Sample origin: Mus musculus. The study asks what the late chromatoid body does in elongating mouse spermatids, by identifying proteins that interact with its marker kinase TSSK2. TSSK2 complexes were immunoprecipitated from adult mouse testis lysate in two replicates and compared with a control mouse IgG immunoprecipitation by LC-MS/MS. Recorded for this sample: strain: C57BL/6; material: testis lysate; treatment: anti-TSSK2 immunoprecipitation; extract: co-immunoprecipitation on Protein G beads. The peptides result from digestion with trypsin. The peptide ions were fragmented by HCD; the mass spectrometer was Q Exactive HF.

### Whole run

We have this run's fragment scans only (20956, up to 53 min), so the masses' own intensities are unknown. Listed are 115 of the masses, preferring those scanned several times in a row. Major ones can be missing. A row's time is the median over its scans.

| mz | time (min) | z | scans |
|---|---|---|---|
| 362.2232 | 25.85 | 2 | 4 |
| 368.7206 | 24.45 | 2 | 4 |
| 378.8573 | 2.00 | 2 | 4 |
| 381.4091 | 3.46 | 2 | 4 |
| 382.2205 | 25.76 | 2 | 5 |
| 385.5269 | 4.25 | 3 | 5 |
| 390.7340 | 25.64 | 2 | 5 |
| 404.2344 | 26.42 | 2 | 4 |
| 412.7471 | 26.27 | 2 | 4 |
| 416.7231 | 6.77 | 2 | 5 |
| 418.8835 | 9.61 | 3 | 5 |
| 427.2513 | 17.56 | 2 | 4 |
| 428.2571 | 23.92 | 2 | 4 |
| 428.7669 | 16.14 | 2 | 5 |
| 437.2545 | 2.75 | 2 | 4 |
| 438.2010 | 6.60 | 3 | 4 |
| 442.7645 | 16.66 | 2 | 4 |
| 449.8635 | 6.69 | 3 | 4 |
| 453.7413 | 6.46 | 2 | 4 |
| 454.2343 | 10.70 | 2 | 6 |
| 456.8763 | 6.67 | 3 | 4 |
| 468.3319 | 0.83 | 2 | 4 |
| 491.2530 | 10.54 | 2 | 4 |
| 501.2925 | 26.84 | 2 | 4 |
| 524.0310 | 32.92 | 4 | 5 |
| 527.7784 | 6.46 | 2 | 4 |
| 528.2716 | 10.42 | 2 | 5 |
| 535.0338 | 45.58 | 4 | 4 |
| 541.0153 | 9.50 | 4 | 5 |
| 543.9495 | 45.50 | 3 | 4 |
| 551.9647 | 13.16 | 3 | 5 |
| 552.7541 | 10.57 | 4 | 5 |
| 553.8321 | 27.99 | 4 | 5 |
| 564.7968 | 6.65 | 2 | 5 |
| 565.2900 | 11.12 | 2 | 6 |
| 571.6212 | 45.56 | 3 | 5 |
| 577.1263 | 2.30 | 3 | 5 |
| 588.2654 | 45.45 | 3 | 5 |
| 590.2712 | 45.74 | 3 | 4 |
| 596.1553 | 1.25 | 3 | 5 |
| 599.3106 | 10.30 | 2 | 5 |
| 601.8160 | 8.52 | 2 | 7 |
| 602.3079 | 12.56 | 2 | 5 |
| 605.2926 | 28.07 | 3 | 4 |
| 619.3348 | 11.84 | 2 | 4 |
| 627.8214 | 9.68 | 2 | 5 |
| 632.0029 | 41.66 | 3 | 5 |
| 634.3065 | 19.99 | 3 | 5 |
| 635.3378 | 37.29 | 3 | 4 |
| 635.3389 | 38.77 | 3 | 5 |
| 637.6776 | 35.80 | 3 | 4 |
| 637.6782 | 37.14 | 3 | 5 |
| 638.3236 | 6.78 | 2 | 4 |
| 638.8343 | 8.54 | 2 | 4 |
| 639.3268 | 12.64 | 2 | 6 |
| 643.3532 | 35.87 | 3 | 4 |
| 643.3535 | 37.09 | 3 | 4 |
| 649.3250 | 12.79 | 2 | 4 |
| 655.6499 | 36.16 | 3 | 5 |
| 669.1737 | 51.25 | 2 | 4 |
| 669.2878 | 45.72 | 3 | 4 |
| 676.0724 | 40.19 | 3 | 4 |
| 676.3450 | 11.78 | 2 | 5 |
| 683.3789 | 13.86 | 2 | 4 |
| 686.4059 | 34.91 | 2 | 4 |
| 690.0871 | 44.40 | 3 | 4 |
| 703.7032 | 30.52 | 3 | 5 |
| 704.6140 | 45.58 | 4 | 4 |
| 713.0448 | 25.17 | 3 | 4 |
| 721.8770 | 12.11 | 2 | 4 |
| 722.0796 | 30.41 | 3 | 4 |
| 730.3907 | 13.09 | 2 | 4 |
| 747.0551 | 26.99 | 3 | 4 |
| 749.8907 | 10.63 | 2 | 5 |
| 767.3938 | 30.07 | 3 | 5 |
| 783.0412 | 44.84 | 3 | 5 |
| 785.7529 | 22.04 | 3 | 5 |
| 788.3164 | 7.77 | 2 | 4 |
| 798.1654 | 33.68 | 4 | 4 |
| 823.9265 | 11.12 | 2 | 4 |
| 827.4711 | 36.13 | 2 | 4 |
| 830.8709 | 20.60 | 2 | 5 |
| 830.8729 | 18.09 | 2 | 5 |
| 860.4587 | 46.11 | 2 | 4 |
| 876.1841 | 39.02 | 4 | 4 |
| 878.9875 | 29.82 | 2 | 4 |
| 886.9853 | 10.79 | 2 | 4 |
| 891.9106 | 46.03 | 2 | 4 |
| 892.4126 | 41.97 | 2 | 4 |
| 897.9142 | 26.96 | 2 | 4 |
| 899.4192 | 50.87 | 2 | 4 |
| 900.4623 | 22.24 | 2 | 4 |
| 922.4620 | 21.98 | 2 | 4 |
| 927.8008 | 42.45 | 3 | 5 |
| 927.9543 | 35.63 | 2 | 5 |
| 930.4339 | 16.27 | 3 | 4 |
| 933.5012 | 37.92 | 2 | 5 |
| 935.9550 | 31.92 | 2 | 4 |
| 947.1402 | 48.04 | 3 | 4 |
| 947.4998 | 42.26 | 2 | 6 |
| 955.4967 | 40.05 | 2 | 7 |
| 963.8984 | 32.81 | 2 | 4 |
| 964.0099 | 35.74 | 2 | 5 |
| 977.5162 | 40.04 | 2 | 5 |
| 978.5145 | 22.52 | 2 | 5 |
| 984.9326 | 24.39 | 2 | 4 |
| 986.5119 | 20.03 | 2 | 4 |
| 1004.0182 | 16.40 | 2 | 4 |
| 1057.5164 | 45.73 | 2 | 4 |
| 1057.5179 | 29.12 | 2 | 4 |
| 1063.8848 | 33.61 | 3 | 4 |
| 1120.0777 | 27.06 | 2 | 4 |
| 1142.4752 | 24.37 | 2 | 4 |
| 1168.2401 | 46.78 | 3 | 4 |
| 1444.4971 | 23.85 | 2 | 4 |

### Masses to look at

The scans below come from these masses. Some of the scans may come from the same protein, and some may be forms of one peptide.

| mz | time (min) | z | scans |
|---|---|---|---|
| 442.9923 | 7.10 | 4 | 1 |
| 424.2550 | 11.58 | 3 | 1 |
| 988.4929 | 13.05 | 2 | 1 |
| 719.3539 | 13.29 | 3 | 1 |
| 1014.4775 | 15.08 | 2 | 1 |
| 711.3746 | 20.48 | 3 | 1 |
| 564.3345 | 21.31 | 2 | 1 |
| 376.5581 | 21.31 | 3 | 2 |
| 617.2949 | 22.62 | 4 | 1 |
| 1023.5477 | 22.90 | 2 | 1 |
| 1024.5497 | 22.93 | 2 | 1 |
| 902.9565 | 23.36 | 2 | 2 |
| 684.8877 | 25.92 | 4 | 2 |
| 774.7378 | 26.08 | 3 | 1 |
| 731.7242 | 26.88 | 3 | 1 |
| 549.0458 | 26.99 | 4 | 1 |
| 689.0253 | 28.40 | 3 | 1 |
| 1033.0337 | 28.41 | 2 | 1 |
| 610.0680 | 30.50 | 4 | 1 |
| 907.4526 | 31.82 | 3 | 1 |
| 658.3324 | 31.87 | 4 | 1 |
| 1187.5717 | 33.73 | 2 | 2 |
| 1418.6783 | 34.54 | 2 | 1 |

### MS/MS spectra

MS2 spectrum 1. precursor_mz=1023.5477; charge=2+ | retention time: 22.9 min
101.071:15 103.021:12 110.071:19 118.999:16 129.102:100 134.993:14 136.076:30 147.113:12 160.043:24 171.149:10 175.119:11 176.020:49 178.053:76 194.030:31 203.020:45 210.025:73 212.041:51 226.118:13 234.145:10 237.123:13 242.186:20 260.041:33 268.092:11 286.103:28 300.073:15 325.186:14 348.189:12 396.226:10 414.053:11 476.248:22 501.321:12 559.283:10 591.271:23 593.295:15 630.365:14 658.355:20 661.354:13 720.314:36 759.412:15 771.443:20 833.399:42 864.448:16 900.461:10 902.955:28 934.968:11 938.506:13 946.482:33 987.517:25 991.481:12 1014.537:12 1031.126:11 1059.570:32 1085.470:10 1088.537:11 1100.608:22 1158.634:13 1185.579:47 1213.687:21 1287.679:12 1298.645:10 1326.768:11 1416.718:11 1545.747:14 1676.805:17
What each peak is: 147.11 -> y1 +K | 234.15 -> y2 +S | 348.19 -> y3 +N | 476.25 -> y4 +Q | 591.27 -> y5 +D | 720.31 -> y6 +E | 833.40 -> y7 +L | 946.48 -> y8 +L | 1059.57 -> y9 +L | 1158.63 -> y10 +V | 1287.68 -> y11 +E | 1416.72 -> y12 +E | 1545.75 -> y13 +E | 1676.81 -> y14 +M | 902.96 -> y15++ +K | 242.19 -> b2 +IK | 501.32 -> b4 +KM | 630.37 -> b5 +E | 759.41 -> b6 +E | 987.52 -> b8 +EV | 1100.61 -> b9 +L | 1213.69 -> b10 +L | 1326.77 -> b11 +L | 129.10 -> y1-H2O | 1014.54 -> p-H2O++ | 101.07 -> imm. Q
Top hit: IKKMEEEVLLLEDQNSK
Reliability: 0.99
From: Myosin-10 (Myh10, Q61879)

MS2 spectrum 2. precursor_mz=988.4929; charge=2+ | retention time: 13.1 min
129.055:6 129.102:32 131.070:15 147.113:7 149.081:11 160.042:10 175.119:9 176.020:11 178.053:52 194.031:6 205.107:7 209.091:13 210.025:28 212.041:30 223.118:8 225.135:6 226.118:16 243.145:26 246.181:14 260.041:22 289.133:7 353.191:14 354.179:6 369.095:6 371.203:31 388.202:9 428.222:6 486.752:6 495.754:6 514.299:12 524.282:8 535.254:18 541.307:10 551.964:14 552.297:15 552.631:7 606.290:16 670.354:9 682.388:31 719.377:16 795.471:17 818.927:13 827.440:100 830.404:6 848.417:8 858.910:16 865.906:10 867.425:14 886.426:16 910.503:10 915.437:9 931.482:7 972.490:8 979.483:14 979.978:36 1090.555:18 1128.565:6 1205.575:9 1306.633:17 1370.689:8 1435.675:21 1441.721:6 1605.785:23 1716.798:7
What each peak is: 147.11 -> y1 +K | 246.18 -> y2 +V | 535.25 -> y4 +C[Carbamidomethyl]E | 606.29 -> y5 +A | 719.38 -> y6 +L | 848.42 -> y7 +E | 1090.56 -> y9 +NK | 1205.58 -> y10 +D | 1306.63 -> y11 +T | 1435.68 -> y12 +E | 1605.79 -> y14 +GL | 867.43 -> y15++ +Q | 931.48 -> y16++ +K | 243.15 -> b2 +NK | 371.20 -> b3 +Q | 428.22 -> b4 +G | 541.31 -> b5 +L | 670.35 -> b6 +E | 886.43 -> b8 +TD | 1128.57 -> b10 +NK | 1370.69 -> b12 +EL | 1441.72 -> b13 +A | 865.91 -> b15++ +C[Carbamidomethyl]E | 915.44 -> b16++ +V | 129.10 -> y1-H2O | 830.40 -> y7-H2O | 1716.80 -> y15-NH3 | 858.91 -> y15-NH3++ | 225.14 -> b2-H2O | 226.12 -> b2-NH3 | 353.19 -> b3-H2O | 354.18 -> b3-NH3 | 524.28 -> b5-NH3 | 979.48 -> p-H2O++ | 979.98 -> p-NH3++
Top hit: NKQGLETDNKELAC[Carbamidomethyl]EVK
Reliability: 0.99
From: Myosin-10 (Myh10, Q61879)

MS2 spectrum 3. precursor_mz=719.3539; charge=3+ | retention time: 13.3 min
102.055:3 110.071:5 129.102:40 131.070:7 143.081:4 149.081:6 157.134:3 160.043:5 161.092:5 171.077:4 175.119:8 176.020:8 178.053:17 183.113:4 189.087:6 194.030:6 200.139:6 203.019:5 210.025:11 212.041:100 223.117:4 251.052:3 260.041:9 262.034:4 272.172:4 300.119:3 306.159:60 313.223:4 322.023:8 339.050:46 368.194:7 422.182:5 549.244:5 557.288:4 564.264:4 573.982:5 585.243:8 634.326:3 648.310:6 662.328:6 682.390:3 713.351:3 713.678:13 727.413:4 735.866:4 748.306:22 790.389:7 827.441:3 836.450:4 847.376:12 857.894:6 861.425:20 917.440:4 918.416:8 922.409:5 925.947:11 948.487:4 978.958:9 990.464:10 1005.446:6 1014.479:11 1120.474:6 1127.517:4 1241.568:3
What each peak is: 175.12 -> y1 +R | 306.16 -> y2 +M | 549.24 -> y4 +QD | 662.33 -> y5 +I | 790.39 -> y6 +Q | 861.43 -> y7 +A | 990.46 -> y8 +E | 1127.52 -> y9 +H | 564.26 -> y9++ | 1241.57 -> y10 +N | 735.87 -> y12++ +TK | 857.89 -> y14++ +DE | 922.41 -> y15++ +E | 978.96 -> y16++ +L | 1014.48 -> y17++ +A | 200.14 -> b2 +KA | 313.22 -> b3 +L | 557.29 -> b5 +ED | 648.31 -> b11++ | 925.95 -> b16++ | 183.11 -> b2-NH3 | 917.44 -> b16-NH3++ | 713.35 -> p-H2O+++ | 713.68 -> p-NH3+++ | 102.06 -> imm. E | 110.07 -> imm. H
Top hit: KALEDETKNHEAQIQDMR
Reliability: 0.99
From: Myosin-10 (Myh10, Q61879)

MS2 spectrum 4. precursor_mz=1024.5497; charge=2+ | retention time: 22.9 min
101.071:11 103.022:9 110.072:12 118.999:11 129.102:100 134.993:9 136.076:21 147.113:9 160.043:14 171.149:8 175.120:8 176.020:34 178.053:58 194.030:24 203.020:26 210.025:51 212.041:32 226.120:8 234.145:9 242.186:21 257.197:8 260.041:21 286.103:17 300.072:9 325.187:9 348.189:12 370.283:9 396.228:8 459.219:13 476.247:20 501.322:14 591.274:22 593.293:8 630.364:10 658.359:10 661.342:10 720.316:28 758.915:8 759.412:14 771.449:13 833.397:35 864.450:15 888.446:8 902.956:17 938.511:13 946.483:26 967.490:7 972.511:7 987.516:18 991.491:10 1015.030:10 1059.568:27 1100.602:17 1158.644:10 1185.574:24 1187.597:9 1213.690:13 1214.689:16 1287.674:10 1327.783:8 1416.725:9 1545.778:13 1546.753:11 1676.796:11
What each peak is: 147.11 -> y1 +K | 234.15 -> y2 +S | 348.19 -> y3 +N | 476.25 -> y4 +Q | 591.27 -> y5 +D | 720.32 -> y6 +E | 833.40 -> y7 +L | 946.48 -> y8 +L | 1059.57 -> y9 +L | 1158.64 -> y10 +V | 1287.67 -> y11 +E | 1416.73 -> y12 +E | 1545.78 -> y13 +E | 1676.80 -> y14 +M | 902.96 -> y15++ +K | 242.19 -> b2 +IK | 370.28 -> b3 +K | 501.32 -> b4 +M | 630.36 -> b5 +E | 759.41 -> b6 +E | 888.45 -> b7 +E | 987.52 -> b8 +V | 1100.60 -> b9 +L | 1213.69 -> b10 +L | 129.10 -> y1-H2O | 459.22 -> y4-NH3 | 1015.03 -> p-NH3++ | 101.07 -> imm. Q | 1214.69 -> b10 isotope
Top hit: IKKMEEEVLLLEDQNSK as its M+2 isotope
Reliability: 0.99
From: Myosin-10 (Myh10, Q61879)

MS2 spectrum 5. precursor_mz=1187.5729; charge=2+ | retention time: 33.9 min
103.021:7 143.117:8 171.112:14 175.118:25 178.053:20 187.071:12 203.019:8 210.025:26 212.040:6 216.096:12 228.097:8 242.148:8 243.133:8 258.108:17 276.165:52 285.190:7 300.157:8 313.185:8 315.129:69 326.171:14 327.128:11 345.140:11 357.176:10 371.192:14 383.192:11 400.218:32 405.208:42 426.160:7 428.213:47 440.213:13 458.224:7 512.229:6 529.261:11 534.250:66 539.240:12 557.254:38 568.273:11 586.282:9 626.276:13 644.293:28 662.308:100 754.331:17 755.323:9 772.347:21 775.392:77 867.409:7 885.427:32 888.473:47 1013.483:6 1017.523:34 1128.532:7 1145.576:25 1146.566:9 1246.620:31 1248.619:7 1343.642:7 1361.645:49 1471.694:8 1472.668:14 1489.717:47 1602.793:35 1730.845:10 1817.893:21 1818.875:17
What each peak is: 175.12 -> y1 +R | 276.17 -> y2 +T | 405.21 -> y3 +E | 534.25 -> y4 +E | 662.31 -> y5 +Q | 775.39 -> y6 +L | 888.47 -> y7 +L | 1017.52 -> y8 +E | 1145.58 -> y9 +Q | 1246.62 -> y10 +T | 1361.65 -> y11 +D | 1489.72 -> y12 +Q | 1602.79 -> y13 +L | 1730.85 -> y14 +Q | 1817.89 -> y15 +S | 187.07 -> b2 +DA | 258.11 -> b3 +A | 315.13 -> b4 +G | 428.21 -> b5 +L | 557.25 -> b6 +E | 644.29 -> b7 +S | 772.35 -> b8 +Q | 885.43 -> b9 +L | 1013.48 -> b10 +Q | 1343.64 -> y11-H2O | 1471.69 -> y12-H2O | 1472.67 -> y12-NH3 | 539.24 -> b6-H2O | 626.28 -> b7-H2O | 754.33 -> b8-H2O | 755.32 -> b8-NH3 | 867.41 -> b9-H2O | 400.22 -> a5 | 529.26 -> a6 | 143.12 -> internal GL-CO | 171.11 -> internal GL | 216.10 -> internal SQ | 242.15 -> internal QL | 243.13 -> internal LE | 300.16 -> internal GLE | 313.19 -> internal AAGL | 327.13 -> internal ESQ-H2O | 345.14 -> internal ESQ | 357.18 -> internal LQD | 371.19 -> internal QEL | 458.22 -> internal LESQ
Top hit: DAAGLESQLQDTQELLQEETR
Reliability: 0.99
From: Myosin-10 (Myh10, Q61879)

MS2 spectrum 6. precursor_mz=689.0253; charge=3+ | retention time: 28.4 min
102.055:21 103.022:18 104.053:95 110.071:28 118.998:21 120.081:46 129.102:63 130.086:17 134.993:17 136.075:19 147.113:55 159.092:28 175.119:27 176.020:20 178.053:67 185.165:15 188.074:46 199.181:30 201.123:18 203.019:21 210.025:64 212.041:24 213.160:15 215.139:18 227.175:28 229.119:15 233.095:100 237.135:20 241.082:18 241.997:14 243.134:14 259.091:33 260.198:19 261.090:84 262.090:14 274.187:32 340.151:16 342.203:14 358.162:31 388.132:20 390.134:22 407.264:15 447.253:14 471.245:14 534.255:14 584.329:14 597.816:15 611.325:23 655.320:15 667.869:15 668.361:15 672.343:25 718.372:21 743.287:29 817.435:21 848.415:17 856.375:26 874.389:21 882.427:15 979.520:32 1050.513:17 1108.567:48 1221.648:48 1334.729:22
What each peak is: 147.11 -> y1 +K | 260.20 -> y2 +I | 407.26 -> y3 +F | 979.52 -> y8 | 1108.57 -> y9 +E | 1221.65 -> y10 +L | 611.33 -> y10++ | 1334.73 -> y11 +L | 667.87 -> y11++ | 261.09 -> b2 +ME | 390.13 -> b3 +E | 129.10 -> y1-H2O | 130.09 -> y1-NH3 | 233.10 -> a2 | 340.15 -> internal EEV-H2O | 342.20 -> internal EVL | 358.16 -> internal EEV | 388.13 -> internal EEE | 471.25 -> internal EEVL | 102.06 -> imm. E | 104.05 -> imm. M | 120.08 -> imm. F
Top hit: MEEEVLLLEDQNSKFIK
Reliability: 0.99
From: Myosin-10 (Myh10, Q61879)

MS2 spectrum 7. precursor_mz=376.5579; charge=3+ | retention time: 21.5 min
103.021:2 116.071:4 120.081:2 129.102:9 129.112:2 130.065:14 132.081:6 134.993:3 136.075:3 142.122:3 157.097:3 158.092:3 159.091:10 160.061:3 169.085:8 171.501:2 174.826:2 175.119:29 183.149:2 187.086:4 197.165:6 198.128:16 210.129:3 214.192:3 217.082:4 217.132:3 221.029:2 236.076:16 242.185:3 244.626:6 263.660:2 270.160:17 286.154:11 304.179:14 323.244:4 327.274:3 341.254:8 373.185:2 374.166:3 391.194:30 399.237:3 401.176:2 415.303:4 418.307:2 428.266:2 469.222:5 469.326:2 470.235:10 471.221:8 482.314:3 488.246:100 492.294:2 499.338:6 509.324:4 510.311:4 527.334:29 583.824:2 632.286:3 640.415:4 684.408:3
What each peak is: 175.12 -> y1 +R | 391.19 -> y3 +SE | 488.25 -> y4 +P | 244.63 -> y4++ | 242.19 -> b2 +KL | 341.25 -> b3 +V | 527.33 -> b4 +W | 640.42 -> b5 +I | 158.09 -> y1-NH3 | 286.15 -> y2-H2O | 373.19 -> y3-H2O | 374.17 -> y3-NH3 | 470.24 -> y4-H2O | 471.22 -> y4-NH3 | 323.24 -> b3-H2O | 509.32 -> b4-H2O | 510.31 -> b4-NH3 | 214.19 -> a2 | 499.34 -> a4 | 217.08 -> internal SE | 399.24 -> internal LVW | 129.11 -> imm. R | 159.09 -> imm. W
Top hit: KLVWIPSER
Reliability: 0.99
From: Myosin-10 (Myh10, Q61879)

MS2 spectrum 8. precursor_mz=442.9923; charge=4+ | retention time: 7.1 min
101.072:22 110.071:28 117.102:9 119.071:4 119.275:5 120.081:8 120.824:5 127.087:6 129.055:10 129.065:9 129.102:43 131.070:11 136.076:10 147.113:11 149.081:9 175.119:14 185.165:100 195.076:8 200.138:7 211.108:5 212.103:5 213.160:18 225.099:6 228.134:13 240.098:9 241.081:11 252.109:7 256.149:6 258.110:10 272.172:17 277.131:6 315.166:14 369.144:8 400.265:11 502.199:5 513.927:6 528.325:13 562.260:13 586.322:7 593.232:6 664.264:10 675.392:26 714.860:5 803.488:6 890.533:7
What each peak is: 175.12 -> y1 +R | 272.17 -> y2 +P | 400.27 -> y3 +K | 528.33 -> y4 +Q | 675.39 -> y5 +F | 803.49 -> y6 +K | 586.32 -> y10++ | 714.86 -> y12++ +EQ | 213.16 -> b2 +LV | 256.15 -> y4-NH3++ | 185.17 -> a2 | 200.14 -> internal VQ-CO | 225.10 -> internal SH | 228.13 -> internal VQ | 240.10 -> internal QE-H2O | 258.11 -> internal QE | 101.07 -> imm. Q | 110.07 -> imm. H | 120.08 -> imm. F
Top hit: LVQEQGSHSKFQKPR
Reliability: 0.99
From: Myosin-10 (Myh10, Q61879)

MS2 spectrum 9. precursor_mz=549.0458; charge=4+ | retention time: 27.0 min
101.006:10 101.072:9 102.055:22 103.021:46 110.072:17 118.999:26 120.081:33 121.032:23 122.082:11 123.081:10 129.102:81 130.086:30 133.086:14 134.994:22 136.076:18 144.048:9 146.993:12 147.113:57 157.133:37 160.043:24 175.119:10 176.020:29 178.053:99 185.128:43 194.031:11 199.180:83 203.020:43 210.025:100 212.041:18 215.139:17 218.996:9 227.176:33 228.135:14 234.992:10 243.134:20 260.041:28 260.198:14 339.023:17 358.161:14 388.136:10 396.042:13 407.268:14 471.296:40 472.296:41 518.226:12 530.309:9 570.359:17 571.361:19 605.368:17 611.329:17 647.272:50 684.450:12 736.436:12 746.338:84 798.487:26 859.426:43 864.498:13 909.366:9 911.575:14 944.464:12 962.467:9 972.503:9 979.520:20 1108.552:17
Relative to scan 6, this peptide measures about 128.10 Da heavier. Recurring here: that scan's y1, y2, y3, y8, y9 and y10++. Shifted by that mass: that scan's b3 to 518.23 (b4 here).
What each peak is: 147.11 -> y1 +K | 260.20 -> y2 +I | 407.27 -> y3 +F | 736.44 -> y6 +NSK | 864.50 -> y7 +Q | 979.52 -> y8 +D | 1108.55 -> y9 +E | 611.33 -> y10++ +L | 518.23 -> b4 | 647.27 -> b5 +E | 746.34 -> b6 +V | 859.43 -> b7 +L | 972.50 -> b8 +L | 129.10 -> y1-H2O | 130.09 -> y1-NH3 | 605.37 -> y5-NH3 | 358.16 -> internal EEV | 388.14 -> internal EEE | 101.07 -> imm. Q | 102.06 -> imm. E | 120.08 -> imm. F
Top hit: KMEEEVLLLEDQNSKFIK
Reliability: 0.99
From: Myosin-10 (Myh10, Q61879)

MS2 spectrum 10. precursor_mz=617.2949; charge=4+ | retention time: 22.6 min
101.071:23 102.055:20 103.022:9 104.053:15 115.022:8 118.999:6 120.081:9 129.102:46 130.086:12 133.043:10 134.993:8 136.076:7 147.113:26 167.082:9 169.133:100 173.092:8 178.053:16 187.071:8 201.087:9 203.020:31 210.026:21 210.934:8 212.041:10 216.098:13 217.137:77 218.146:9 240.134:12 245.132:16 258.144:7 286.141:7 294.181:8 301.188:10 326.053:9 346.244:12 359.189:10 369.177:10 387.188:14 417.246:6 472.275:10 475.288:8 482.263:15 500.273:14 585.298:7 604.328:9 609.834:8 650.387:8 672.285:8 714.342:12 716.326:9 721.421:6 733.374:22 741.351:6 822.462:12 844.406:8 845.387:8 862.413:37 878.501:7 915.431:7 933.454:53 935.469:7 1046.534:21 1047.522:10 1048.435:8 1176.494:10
What each peak is: 147.11 -> y1 +K | 218.15 -> y2 +A | 346.24 -> y3 +K | 475.29 -> y4 +E | 604.33 -> y5 +E | 733.37 -> y6 +E | 862.41 -> y7 +E | 933.45 -> y8 +A | 1046.53 -> y9 +L | 741.35 -> y19+++ | 245.13 -> b2 +LM | 129.10 -> y1-H2O | 130.09 -> y1-NH3 | 844.41 -> y7-H2O | 845.39 -> y7-NH3 | 915.43 -> y8-H2O | 217.14 -> a2 | 369.18 -> internal EEK-H2O | 387.19 -> internal EEK | 101.07 -> imm. Q | 102.06 -> imm. E | 104.05 -> imm. M | 133.04 -> imm. C(cam)
Top hit: LMEDRIAEC[Carbamidomethyl]SSQLAEEEEKAK
Reliability: 0.99
From: Myosin-10 (Myh10, Q61879)

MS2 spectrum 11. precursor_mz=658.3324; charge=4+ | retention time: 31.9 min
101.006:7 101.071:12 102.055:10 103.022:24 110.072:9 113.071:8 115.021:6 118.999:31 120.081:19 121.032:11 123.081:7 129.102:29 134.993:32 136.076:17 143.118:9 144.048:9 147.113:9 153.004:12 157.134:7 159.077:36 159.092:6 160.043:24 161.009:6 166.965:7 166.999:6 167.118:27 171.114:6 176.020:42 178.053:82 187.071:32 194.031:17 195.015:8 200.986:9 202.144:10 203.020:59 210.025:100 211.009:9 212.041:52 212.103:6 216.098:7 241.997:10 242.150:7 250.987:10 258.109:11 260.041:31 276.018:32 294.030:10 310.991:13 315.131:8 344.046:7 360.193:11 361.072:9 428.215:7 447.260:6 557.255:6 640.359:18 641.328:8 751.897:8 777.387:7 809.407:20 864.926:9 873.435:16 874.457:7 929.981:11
Compared with scan 5, the neutral mass is about 256.17 Da heavier. The peaks in common include that scan's b2, b3, b4, b5 and b6.
What each peak is: 147.11 -> y1 +K | 751.90 -> y12++ | 809.41 -> y13++ +D | 873.44 -> y14++ +Q | 929.98 -> y15++ +L | 187.07 -> b2 +DA | 258.11 -> b3 +A | 315.13 -> b4 +G | 428.22 -> b5 +L | 557.26 -> b6 +E | 129.10 -> y1-H2O | 864.93 -> y14-NH3++ | 159.08 -> a2 | 101.07 -> imm. Q | 102.06 -> imm. E
Top hit: DAAGLESQLQDTQELLQEETRQK
Reliability: 0.90
From: Myosin-10 (Myh10, Q61879)

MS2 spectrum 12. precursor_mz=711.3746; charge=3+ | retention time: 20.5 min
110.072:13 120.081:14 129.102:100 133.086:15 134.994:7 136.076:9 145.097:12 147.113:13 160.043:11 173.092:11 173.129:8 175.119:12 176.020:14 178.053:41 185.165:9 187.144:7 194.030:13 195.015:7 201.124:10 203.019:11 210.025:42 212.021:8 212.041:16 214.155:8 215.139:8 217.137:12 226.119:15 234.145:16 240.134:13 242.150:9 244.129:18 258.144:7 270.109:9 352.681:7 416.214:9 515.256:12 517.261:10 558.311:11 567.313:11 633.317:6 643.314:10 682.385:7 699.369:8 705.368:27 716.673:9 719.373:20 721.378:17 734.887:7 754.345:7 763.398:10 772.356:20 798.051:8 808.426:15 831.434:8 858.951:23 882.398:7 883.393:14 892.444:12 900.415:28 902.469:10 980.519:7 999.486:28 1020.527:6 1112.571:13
What each peak is: 147.11 -> y1 +K | 234.15 -> y2 +S | 515.26 -> y5 +GSH | 643.31 -> y6 +Q | 772.36 -> y7 +E | 900.42 -> y8 +Q | 999.49 -> y9 +V | 1112.57 -> y10 +L | 734.89 -> y13++ +VEK | 808.43 -> y14++ +F | 858.95 -> y15++ +T | 980.52 -> y17++ +DK | 173.09 -> b2 +AT | 416.21 -> b4 +DK | 517.26 -> b5 +T | 763.40 -> b7 +FV | 892.44 -> b8 +E | 1020.53 -> b9 +K | 567.31 -> b10++ +L | 129.10 -> y1-H2O | 754.35 -> y7-H2O | 882.40 -> y8-H2O | 883.39 -> y8-NH3 | 270.11 -> b3-H2O | 558.31 -> b10-H2O++ | 145.10 -> a2 | 705.37 -> p-H2O+++ | 240.13 -> internal EK-H2O | 244.13 -> internal DK | 258.14 -> internal EK | 110.07 -> imm. H | 120.08 -> imm. F
Top hit: ATDKTFVEKLVQEQGSHSK
Reliability: 0.99
From: Myosin-10 (Myh10, Q61879)

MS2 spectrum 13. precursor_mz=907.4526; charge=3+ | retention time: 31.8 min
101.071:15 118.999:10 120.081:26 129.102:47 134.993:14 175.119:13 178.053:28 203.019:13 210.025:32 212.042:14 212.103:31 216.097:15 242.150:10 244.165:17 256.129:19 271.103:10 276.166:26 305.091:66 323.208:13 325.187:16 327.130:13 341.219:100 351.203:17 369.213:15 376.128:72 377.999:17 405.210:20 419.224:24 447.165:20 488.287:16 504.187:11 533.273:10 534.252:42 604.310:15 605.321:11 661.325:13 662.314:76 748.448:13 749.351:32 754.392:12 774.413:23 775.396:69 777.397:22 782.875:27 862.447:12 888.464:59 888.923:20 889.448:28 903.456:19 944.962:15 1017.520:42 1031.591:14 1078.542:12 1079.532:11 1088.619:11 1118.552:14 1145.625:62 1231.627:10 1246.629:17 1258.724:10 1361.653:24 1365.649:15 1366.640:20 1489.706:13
Relative to scan 5, this peptide measures about 346.20 Da heavier. The peaks in common include scan 5's y4, y5, y6, y7, y8, y10, y11 and y12. Moved by the same mass: scan 5's b2 to 533.27 (b5 here), b3 to 604.31 (b6 here), b4 to 661.33 (b7 here), b5 to 774.41 (b8 here), b6 to 903.46 (b9 here).
What each peak is: 175.12 -> y1 +R | 276.17 -> y2 +T | 405.21 -> y3 +E | 534.25 -> y4 +E | 662.31 -> y5 +Q | 775.40 -> y6 +L | 888.46 -> y7 +L | 1017.52 -> y8 +E | 1246.63 -> y10 +TQ | 1361.65 -> y11 +D | 1489.71 -> y12 +Q | 533.27 -> b5 | 604.31 -> b6 +A | 661.33 -> b7 +G | 774.41 -> b8 +L | 903.46 -> b9 +E | 1118.55 -> b11 +SQ | 1231.63 -> b12 +L | 242.15 -> internal AGL | 101.07 -> imm. Q | 120.08 -> imm. F
Top hit: FAKDAAGLESQLQDTQELLQEETR
Reliability: 0.99
From: Myosin-10 (Myh10, Q61879)

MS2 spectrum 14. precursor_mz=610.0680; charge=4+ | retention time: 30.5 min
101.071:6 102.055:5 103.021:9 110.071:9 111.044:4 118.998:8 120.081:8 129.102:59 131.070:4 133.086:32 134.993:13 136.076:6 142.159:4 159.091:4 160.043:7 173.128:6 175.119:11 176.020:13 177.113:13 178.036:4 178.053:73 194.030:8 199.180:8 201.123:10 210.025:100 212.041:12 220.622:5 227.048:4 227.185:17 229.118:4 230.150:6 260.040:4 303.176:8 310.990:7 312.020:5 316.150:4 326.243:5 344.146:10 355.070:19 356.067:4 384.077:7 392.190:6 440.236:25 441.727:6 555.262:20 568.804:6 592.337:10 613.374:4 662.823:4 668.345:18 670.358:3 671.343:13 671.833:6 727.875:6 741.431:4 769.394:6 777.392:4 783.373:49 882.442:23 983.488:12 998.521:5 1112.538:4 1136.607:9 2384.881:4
What each peak is: 175.12 -> y1 +R | 303.18 -> y2 +Q | 440.24 -> y3 +H | 220.62 -> y3++ | 555.26 -> y4 +D | 668.35 -> y5 +L | 783.37 -> y6 +D | 392.19 -> y6++ | 882.44 -> y7 +V | 441.73 -> y7++ | 983.49 -> y8 +T | 230.15 -> b2 +TK | 613.37 -> b5 +NRL | 741.43 -> b6 +Q | 671.34 -> b11++ | 727.88 -> b12++ +L | 662.82 -> b11-NH3++ | 769.39 -> b13-H2O++ | 316.15 -> internal TVD | 344.15 -> internal LDD | 101.07 -> imm. Q | 102.06 -> imm. E | 110.07 -> imm. H
Top hit: TKNRLQQELDDLTVDLDHQR
Reliability: 0.99
From: Myosin-10 (Myh10, Q61879)

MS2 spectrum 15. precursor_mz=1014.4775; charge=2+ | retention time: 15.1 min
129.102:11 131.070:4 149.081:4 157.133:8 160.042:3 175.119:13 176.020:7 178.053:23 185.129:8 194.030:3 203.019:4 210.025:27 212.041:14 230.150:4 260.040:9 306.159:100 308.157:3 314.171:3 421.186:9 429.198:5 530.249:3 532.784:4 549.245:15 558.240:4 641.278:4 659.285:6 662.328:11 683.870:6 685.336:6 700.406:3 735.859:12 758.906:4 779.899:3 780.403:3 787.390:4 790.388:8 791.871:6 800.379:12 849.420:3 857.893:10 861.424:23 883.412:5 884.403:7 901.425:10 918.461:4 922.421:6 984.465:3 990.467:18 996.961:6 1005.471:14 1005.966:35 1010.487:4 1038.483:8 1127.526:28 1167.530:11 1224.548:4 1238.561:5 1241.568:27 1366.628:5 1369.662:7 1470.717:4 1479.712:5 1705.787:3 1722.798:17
Against scan 3, this peptide measures about 128.10 Da lighter. The peaks in common include scan 3's y6, y7, y8, y9, y10, y12++, y14++ and y15++. Moved by the same mass: that scan's b3 to 185.13 (b2 here), b5 to 429.20 (b4 here).
What each peak is: 175.12 -> y1 +R | 306.16 -> y2 +M | 421.19 -> y3 +D | 549.25 -> y4 +Q | 662.33 -> y5 +I | 790.39 -> y6 +Q | 861.42 -> y7 +A | 990.47 -> y8 +E | 1127.53 -> y9 +H | 1241.57 -> y10 +N | 1369.66 -> y11 +K | 685.34 -> y11++ | 1470.72 -> y12 +T | 735.86 -> y12++ | 800.38 -> y13++ +E | 857.89 -> y14++ +D | 922.42 -> y15++ +E | 185.13 -> b2 +AL | 314.17 -> b3 +E | 429.20 -> b4 +D | 558.24 -> b5 +E | 659.29 -> b6 +T | 787.39 -> b7 +K | 901.43 -> b8 +N | 1038.48 -> b9 +H | 1167.53 -> b10 +E | 1238.56 -> b11 +A | 1366.63 -> b12 +Q | 1479.71 -> b13 +I | 1722.80 -> b15 +QD | 1224.55 -> y10-NH3 | 791.87 -> y13-NH3++ | 641.28 -> b6-H2O | 883.41 -> b8-H2O | 884.40 -> b8-NH3 | 157.13 -> a2 | 530.25 -> a5 | 1010.49 -> a9 | 1005.47 -> p-H2O++ | 1005.97 -> p-NH3++ | 230.15 -> internal TK
Top hit: ALEDETKNHEAQIQDMR
Reliability: 0.99
From: Myosin-10 (Myh10, Q61879)

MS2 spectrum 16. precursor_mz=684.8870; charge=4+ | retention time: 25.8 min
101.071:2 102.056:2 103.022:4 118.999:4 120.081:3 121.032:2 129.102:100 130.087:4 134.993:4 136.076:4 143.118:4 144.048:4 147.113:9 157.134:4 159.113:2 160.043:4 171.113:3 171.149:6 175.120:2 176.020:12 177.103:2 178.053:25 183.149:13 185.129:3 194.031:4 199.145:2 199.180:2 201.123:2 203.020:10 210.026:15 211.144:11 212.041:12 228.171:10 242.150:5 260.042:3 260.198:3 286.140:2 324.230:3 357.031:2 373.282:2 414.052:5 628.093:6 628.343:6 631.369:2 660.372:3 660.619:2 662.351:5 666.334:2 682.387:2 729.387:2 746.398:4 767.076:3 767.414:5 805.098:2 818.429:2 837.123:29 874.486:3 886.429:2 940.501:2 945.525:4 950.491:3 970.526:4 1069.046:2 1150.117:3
What each peak is: 147.11 -> y1 +K | 260.20 -> y2 +L | 373.28 -> y3 +L | 631.37 -> y5 +EE | 746.40 -> y6 +D | 874.49 -> y7 +K | 945.53 -> y8 +A | 729.39 -> y18+++ | 1150.12 -> y19++ +L | 767.08 -> y19+++ | 837.12 -> y21+++ +PL | 628.09 -> y21++++ | 228.17 -> b2 +VK | 129.10 -> y1-H2O | 130.09 -> y1-NH3 | 211.14 -> b2-NH3 | 767.41 -> b13-NH3++ | 324.23 -> internal PLL | 101.07 -> imm. Q | 102.06 -> imm. E | 628.34 -> y21++++ isotope
Top hit: VKPLLQVTRQEEELQAKDEELLK
Reliability: 0.90
From: Myosin-10 (Myh10, Q61879)

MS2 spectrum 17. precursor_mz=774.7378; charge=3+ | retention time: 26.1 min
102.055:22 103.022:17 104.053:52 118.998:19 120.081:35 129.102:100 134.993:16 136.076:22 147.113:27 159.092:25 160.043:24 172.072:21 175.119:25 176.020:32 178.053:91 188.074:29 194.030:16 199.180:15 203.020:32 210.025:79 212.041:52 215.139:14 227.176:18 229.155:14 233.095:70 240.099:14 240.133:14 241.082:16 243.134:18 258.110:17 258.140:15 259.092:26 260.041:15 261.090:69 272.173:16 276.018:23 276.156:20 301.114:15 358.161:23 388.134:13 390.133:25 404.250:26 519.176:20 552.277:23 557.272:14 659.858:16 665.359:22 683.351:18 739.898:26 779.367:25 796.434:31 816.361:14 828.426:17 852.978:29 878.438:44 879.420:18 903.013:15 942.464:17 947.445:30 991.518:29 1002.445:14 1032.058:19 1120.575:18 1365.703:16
Against scan 6, this peptide measures about 257.14 Da heavier. The peaks in common include that scan's b2, b3 and y1. Moved by the same mass, divided by the ion's charge: scan 6's y9 to 1365.70 (y11 here), y10++ to 739.90 (y12++ here), y11++ to 796.43 (y13++ here).
What each peak is: 147.11 -> y1 +K | 276.16 -> y2 +E | 404.25 -> y3 +K | 1365.70 -> y11 | 683.35 -> y11++ | 739.90 -> y12++ +L | 796.43 -> y13++ +L | 852.98 -> y14++ +L | 261.09 -> b2 +ME | 390.13 -> b3 +E | 519.18 -> b4 +E | 129.10 -> y1-H2O | 233.10 -> a2 | 358.16 -> internal EEV | 388.13 -> internal EEE | 102.06 -> imm. E | 104.05 -> imm. M | 120.08 -> imm. F
Top hit: MEEEVLLLEDQNSKFIKEK
Reliability: 0.99
From: Myosin-10 (Myh10, Q61879)

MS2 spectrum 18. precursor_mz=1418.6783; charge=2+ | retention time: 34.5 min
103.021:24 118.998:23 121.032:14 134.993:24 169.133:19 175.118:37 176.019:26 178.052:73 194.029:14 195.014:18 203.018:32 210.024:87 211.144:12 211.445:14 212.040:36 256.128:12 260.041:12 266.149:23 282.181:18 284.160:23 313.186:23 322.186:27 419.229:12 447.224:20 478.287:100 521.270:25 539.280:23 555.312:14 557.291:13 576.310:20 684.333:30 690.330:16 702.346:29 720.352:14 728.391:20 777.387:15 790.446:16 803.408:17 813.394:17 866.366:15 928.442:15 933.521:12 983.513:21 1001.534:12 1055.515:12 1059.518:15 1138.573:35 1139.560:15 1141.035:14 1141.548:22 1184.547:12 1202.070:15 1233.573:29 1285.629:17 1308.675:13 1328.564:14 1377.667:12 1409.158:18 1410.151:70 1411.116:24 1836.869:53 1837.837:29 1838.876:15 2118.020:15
What each peak is: 175.12 -> y1 +R | 322.19 -> y2 +F | 478.29 -> y3 +R | 933.52 -> y7 | 313.19 -> b3 +IAQ | 555.31 -> b5 +LE | 813.39 -> b7 +EE | 1055.52 -> b9 +LE | 690.33 -> y5-NH3 | 803.41 -> y6-NH3 | 1377.67 -> y11-NH3 | 1409.16 -> p-H2O++
Top hit: IAQLEEELEEEQSNMELLNDRFR as its M+1 isotope
Reliability: 0.85
From: Myosin-10 (Myh10, Q61879)

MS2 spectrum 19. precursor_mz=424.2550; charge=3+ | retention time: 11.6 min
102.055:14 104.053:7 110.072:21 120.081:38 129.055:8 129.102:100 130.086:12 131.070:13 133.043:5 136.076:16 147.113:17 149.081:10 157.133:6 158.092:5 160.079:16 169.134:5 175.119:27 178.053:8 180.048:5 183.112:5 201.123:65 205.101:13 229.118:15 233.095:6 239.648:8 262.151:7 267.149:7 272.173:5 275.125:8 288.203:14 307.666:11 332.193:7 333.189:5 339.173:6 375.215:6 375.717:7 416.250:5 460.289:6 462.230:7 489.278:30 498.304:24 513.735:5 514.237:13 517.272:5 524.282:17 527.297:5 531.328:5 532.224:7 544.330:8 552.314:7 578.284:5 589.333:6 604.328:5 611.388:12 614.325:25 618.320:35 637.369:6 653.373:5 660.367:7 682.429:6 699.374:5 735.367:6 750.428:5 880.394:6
What each peak is: 147.11 -> y1 +K | 332.19 -> y3 +AN | 460.29 -> y4 +K | 589.33 -> y5 +E | 660.37 -> y6 +A | 498.30 -> b4 | 611.39 -> b5 +L | 682.43 -> b6 +A | 129.10 -> y1-H2O | 130.09 -> y1-NH3 | 102.06 -> imm. E
Top hit: LRVELAEKANK
Reliability: 0.90
From: Myosin-10 (Myh10, Q61879)

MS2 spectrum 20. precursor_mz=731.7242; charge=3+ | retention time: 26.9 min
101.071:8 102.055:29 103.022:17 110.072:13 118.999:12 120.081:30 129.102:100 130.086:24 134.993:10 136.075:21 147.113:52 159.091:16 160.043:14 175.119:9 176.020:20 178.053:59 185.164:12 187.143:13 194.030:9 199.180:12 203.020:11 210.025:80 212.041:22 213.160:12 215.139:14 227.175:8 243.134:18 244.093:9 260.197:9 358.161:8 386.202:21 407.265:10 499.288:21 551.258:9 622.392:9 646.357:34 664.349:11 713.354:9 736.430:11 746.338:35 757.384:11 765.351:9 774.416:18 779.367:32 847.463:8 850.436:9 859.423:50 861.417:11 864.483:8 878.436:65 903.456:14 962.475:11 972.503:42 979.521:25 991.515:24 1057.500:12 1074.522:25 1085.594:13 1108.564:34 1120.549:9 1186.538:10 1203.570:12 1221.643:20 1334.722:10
The same neutral mass as scan 9, at another charge and at about the same time. The peaks in common include scan 9's b8, y1, y2, y3, y6, y7, y8 and y9.
What each peak is: 147.11 -> y1 +K | 260.20 -> y2 +I | 407.27 -> y3 +F | 622.39 -> y5 +SK | 736.43 -> y6 +N | 864.48 -> y7 +Q | 979.52 -> y8 +D | 1108.56 -> y9 +E | 1221.64 -> y10 +L | 1334.72 -> y11 +L | 746.34 -> b6 | 859.42 -> b7 +L | 972.50 -> b8 +L | 1085.59 -> b9 +L | 129.10 -> y1-H2O | 130.09 -> y1-NH3 | 847.46 -> y7-NH3 | 358.16 -> internal EEV | 101.07 -> imm. Q | 102.06 -> imm. E | 120.08 -> imm. F
Top hit: KMEEEVLLLEDQNSKFIK
Reliability: 0.99
From: Myosin-10 (Myh10, Q61879)

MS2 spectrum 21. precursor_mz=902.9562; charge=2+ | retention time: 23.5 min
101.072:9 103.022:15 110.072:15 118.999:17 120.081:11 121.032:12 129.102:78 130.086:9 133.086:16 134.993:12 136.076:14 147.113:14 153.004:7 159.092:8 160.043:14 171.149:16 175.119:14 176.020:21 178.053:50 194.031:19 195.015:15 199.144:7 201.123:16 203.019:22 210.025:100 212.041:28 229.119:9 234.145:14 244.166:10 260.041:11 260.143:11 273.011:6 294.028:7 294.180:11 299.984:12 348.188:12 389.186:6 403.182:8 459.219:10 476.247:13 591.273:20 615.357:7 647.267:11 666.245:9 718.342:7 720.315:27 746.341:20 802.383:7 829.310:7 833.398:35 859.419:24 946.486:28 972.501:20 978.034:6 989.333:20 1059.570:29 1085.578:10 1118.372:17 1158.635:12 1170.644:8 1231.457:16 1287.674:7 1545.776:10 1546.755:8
Relative to scan 1, the neutral mass is about 241.18 Da lighter. Shared peaks include that scan's y5, y6, y7, y8, y9, y10, y11 and y13. Shifted by that mass: that scan's b4 to 260.14 (b2 here), b5 to 389.19 (b3 here), b8 to 746.34 (b6 here), b9 to 859.42 (b7 here), b10 to 972.50 (b8 here).
What each peak is: 147.11 -> y1 +K | 234.15 -> y2 +S | 348.19 -> y3 +N | 476.25 -> y4 +Q | 591.27 -> y5 +D | 720.32 -> y6 +E | 833.40 -> y7 +L | 946.49 -> y8 +L | 1059.57 -> y9 +L | 1158.64 -> y10 +V | 1287.67 -> y11 +E | 1545.78 -> y13 +EE | 260.14 -> b2 +KM | 389.19 -> b3 +E | 647.27 -> b5 +EE | 746.34 -> b6 +V | 859.42 -> b7 +L | 972.50 -> b8 +L | 1085.58 -> b9 +L | 129.10 -> y1-H2O | 130.09 -> y1-NH3 | 459.22 -> y4-NH3 | 718.34 -> a6 | 101.07 -> imm. Q
Top hit: KMEEEVLLLEDQNSK
Reliability: 0.99
From: Myosin-10 (Myh10, Q61879)

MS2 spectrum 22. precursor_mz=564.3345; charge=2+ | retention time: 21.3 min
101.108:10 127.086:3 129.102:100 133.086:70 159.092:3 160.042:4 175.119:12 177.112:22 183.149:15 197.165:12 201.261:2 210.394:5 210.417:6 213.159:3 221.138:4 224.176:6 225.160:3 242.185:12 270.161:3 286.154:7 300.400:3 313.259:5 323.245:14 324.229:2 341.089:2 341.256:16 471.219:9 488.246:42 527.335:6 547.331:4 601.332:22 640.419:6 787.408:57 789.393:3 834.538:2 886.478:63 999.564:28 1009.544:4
The same neutral mass as scan 7, in a different charge state and at about the same time. The peaks in common include that scan's b2, b3, b4, b5, y1 and y4.
What each peak is: 175.12 -> y1 +R | 488.25 -> y4 +PSE | 601.33 -> y5 +I | 787.41 -> y6 +W | 886.48 -> y7 +V | 999.56 -> y8 +L | 242.19 -> b2 +KL | 341.26 -> b3 +V | 527.34 -> b4 +W | 640.42 -> b5 +I | 286.15 -> y2-H2O | 471.22 -> y4-NH3 | 224.18 -> b2-H2O | 225.16 -> b2-NH3 | 323.25 -> b3-H2O | 324.23 -> b3-NH3 | 101.11 -> a1 | 313.26 -> a3 | 213.16 -> internal LV | 159.09 -> imm. W
Top hit: KLVWIPSER
Reliability: 0.99
From: Myosin-10 (Myh10, Q61879)

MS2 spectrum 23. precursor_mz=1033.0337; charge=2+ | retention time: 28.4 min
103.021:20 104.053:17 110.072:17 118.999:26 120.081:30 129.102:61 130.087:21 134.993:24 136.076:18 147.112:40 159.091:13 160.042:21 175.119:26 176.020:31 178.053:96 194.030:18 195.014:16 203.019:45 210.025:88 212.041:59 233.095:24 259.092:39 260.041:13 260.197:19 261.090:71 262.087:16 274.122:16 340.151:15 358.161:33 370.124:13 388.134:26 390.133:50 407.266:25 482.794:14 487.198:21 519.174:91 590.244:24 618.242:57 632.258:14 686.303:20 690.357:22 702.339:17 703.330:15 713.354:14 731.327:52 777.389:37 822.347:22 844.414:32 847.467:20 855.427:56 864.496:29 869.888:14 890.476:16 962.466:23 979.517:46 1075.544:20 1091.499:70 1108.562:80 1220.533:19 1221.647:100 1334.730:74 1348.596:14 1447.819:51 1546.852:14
Same neutral mass as scan 6, at another charge and at about the same time. Shared peaks include that scan's b3, y1, y2, y3, y8, y9, y10 and y11.
What each peak is: 147.11 -> y1 +K | 260.20 -> y2 +I | 407.27 -> y3 +F | 864.50 -> y7 | 979.52 -> y8 +D | 1108.56 -> y9 +E | 1221.65 -> y10 +L | 1334.73 -> y11 +L | 1447.82 -> y12 +L | 261.09 -> b2 +ME | 390.13 -> b3 +E | 519.17 -> b4 +E | 618.24 -> b5 +V | 731.33 -> b6 +L | 844.41 -> b7 +L | 129.10 -> y1-H2O | 130.09 -> y1-NH3 | 847.47 -> y7-NH3 | 233.10 -> a2 | 703.33 -> a6 | 259.09 -> internal EE | 340.15 -> internal EEV-H2O | 358.16 -> internal EEV | 370.12 -> internal EEE-H2O | 388.13 -> internal EEE | 104.05 -> imm. M | 120.08 -> imm. F
Top hit: MEEEVLLLEDQNSKFIK
Reliability: 0.99
From: Myosin-10 (Myh10, Q61879)

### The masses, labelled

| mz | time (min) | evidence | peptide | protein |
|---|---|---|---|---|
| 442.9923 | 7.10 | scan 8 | LVQEQGSHSKFQKPR | Myh10 |
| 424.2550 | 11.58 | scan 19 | LRVELAEKANK | Myh10 |
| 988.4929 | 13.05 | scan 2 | NKQGLETDNKELAC[Carbamidomethyl]EVK | Myh10 |
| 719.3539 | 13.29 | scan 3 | KALEDETKNHEAQIQDMR | Myh10 |
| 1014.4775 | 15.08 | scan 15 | ALEDETKNHEAQIQDMR | Myh10 |
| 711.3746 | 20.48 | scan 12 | ATDKTFVEKLVQEQGSHSK | Myh10 |
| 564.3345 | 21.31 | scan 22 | KLVWIPSER | Myh10 |
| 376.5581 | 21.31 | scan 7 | KLVWIPSER | Myh10 |
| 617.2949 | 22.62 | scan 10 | LMEDRIAEC[Carbamidomethyl]SSQLAEEEEKAK | Myh10 |
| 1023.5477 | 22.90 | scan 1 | IKKMEEEVLLLEDQNSK | Myh10 |
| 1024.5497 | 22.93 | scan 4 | IKKMEEEVLLLEDQNSK as its M+2 isotope | Myh10 |
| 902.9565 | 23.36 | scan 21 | KMEEEVLLLEDQNSK | Myh10 |
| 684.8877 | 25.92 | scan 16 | VKPLLQVTRQEEELQAKDEELLK | Myh10 |
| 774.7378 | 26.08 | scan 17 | MEEEVLLLEDQNSKFIKEK | Myh10 |
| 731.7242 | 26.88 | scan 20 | KMEEEVLLLEDQNSKFIK | Myh10 |
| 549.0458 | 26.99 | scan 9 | KMEEEVLLLEDQNSKFIK | Myh10 |
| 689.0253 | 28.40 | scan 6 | MEEEVLLLEDQNSKFIK | Myh10 |
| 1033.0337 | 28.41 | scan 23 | MEEEVLLLEDQNSKFIK | Myh10 |
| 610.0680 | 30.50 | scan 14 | TKNRLQQELDDLTVDLDHQR | Myh10 |
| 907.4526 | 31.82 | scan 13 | FAKDAAGLESQLQDTQELLQEETR | Myh10 |
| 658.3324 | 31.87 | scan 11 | DAAGLESQLQDTQELLQEETRQK | Myh10 |
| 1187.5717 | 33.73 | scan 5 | DAAGLESQLQDTQELLQEETR | Myh10 |
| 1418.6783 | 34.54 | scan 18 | IAQLEEELEEEQSNMELLNDRFR as its M+1 isotope | Myh10 |

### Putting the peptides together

- Scans 1, 2, 3, 4, 5, 6, 7, 8, 9, 10, 11, 12, 13, 14, 15, 16, 17, 18, 19, 20, 21, 22 and 23: 19 peptides of Myosin-10 (Myh10, Q61879). These scans cover residues 34-42, 544-567, 841-863, 980-1001, 1003-1023, 1181-1198, 1225-1241, 1274-1284, 1306-1331, 1421-1440 and 1738-1760 of its 1976 residues.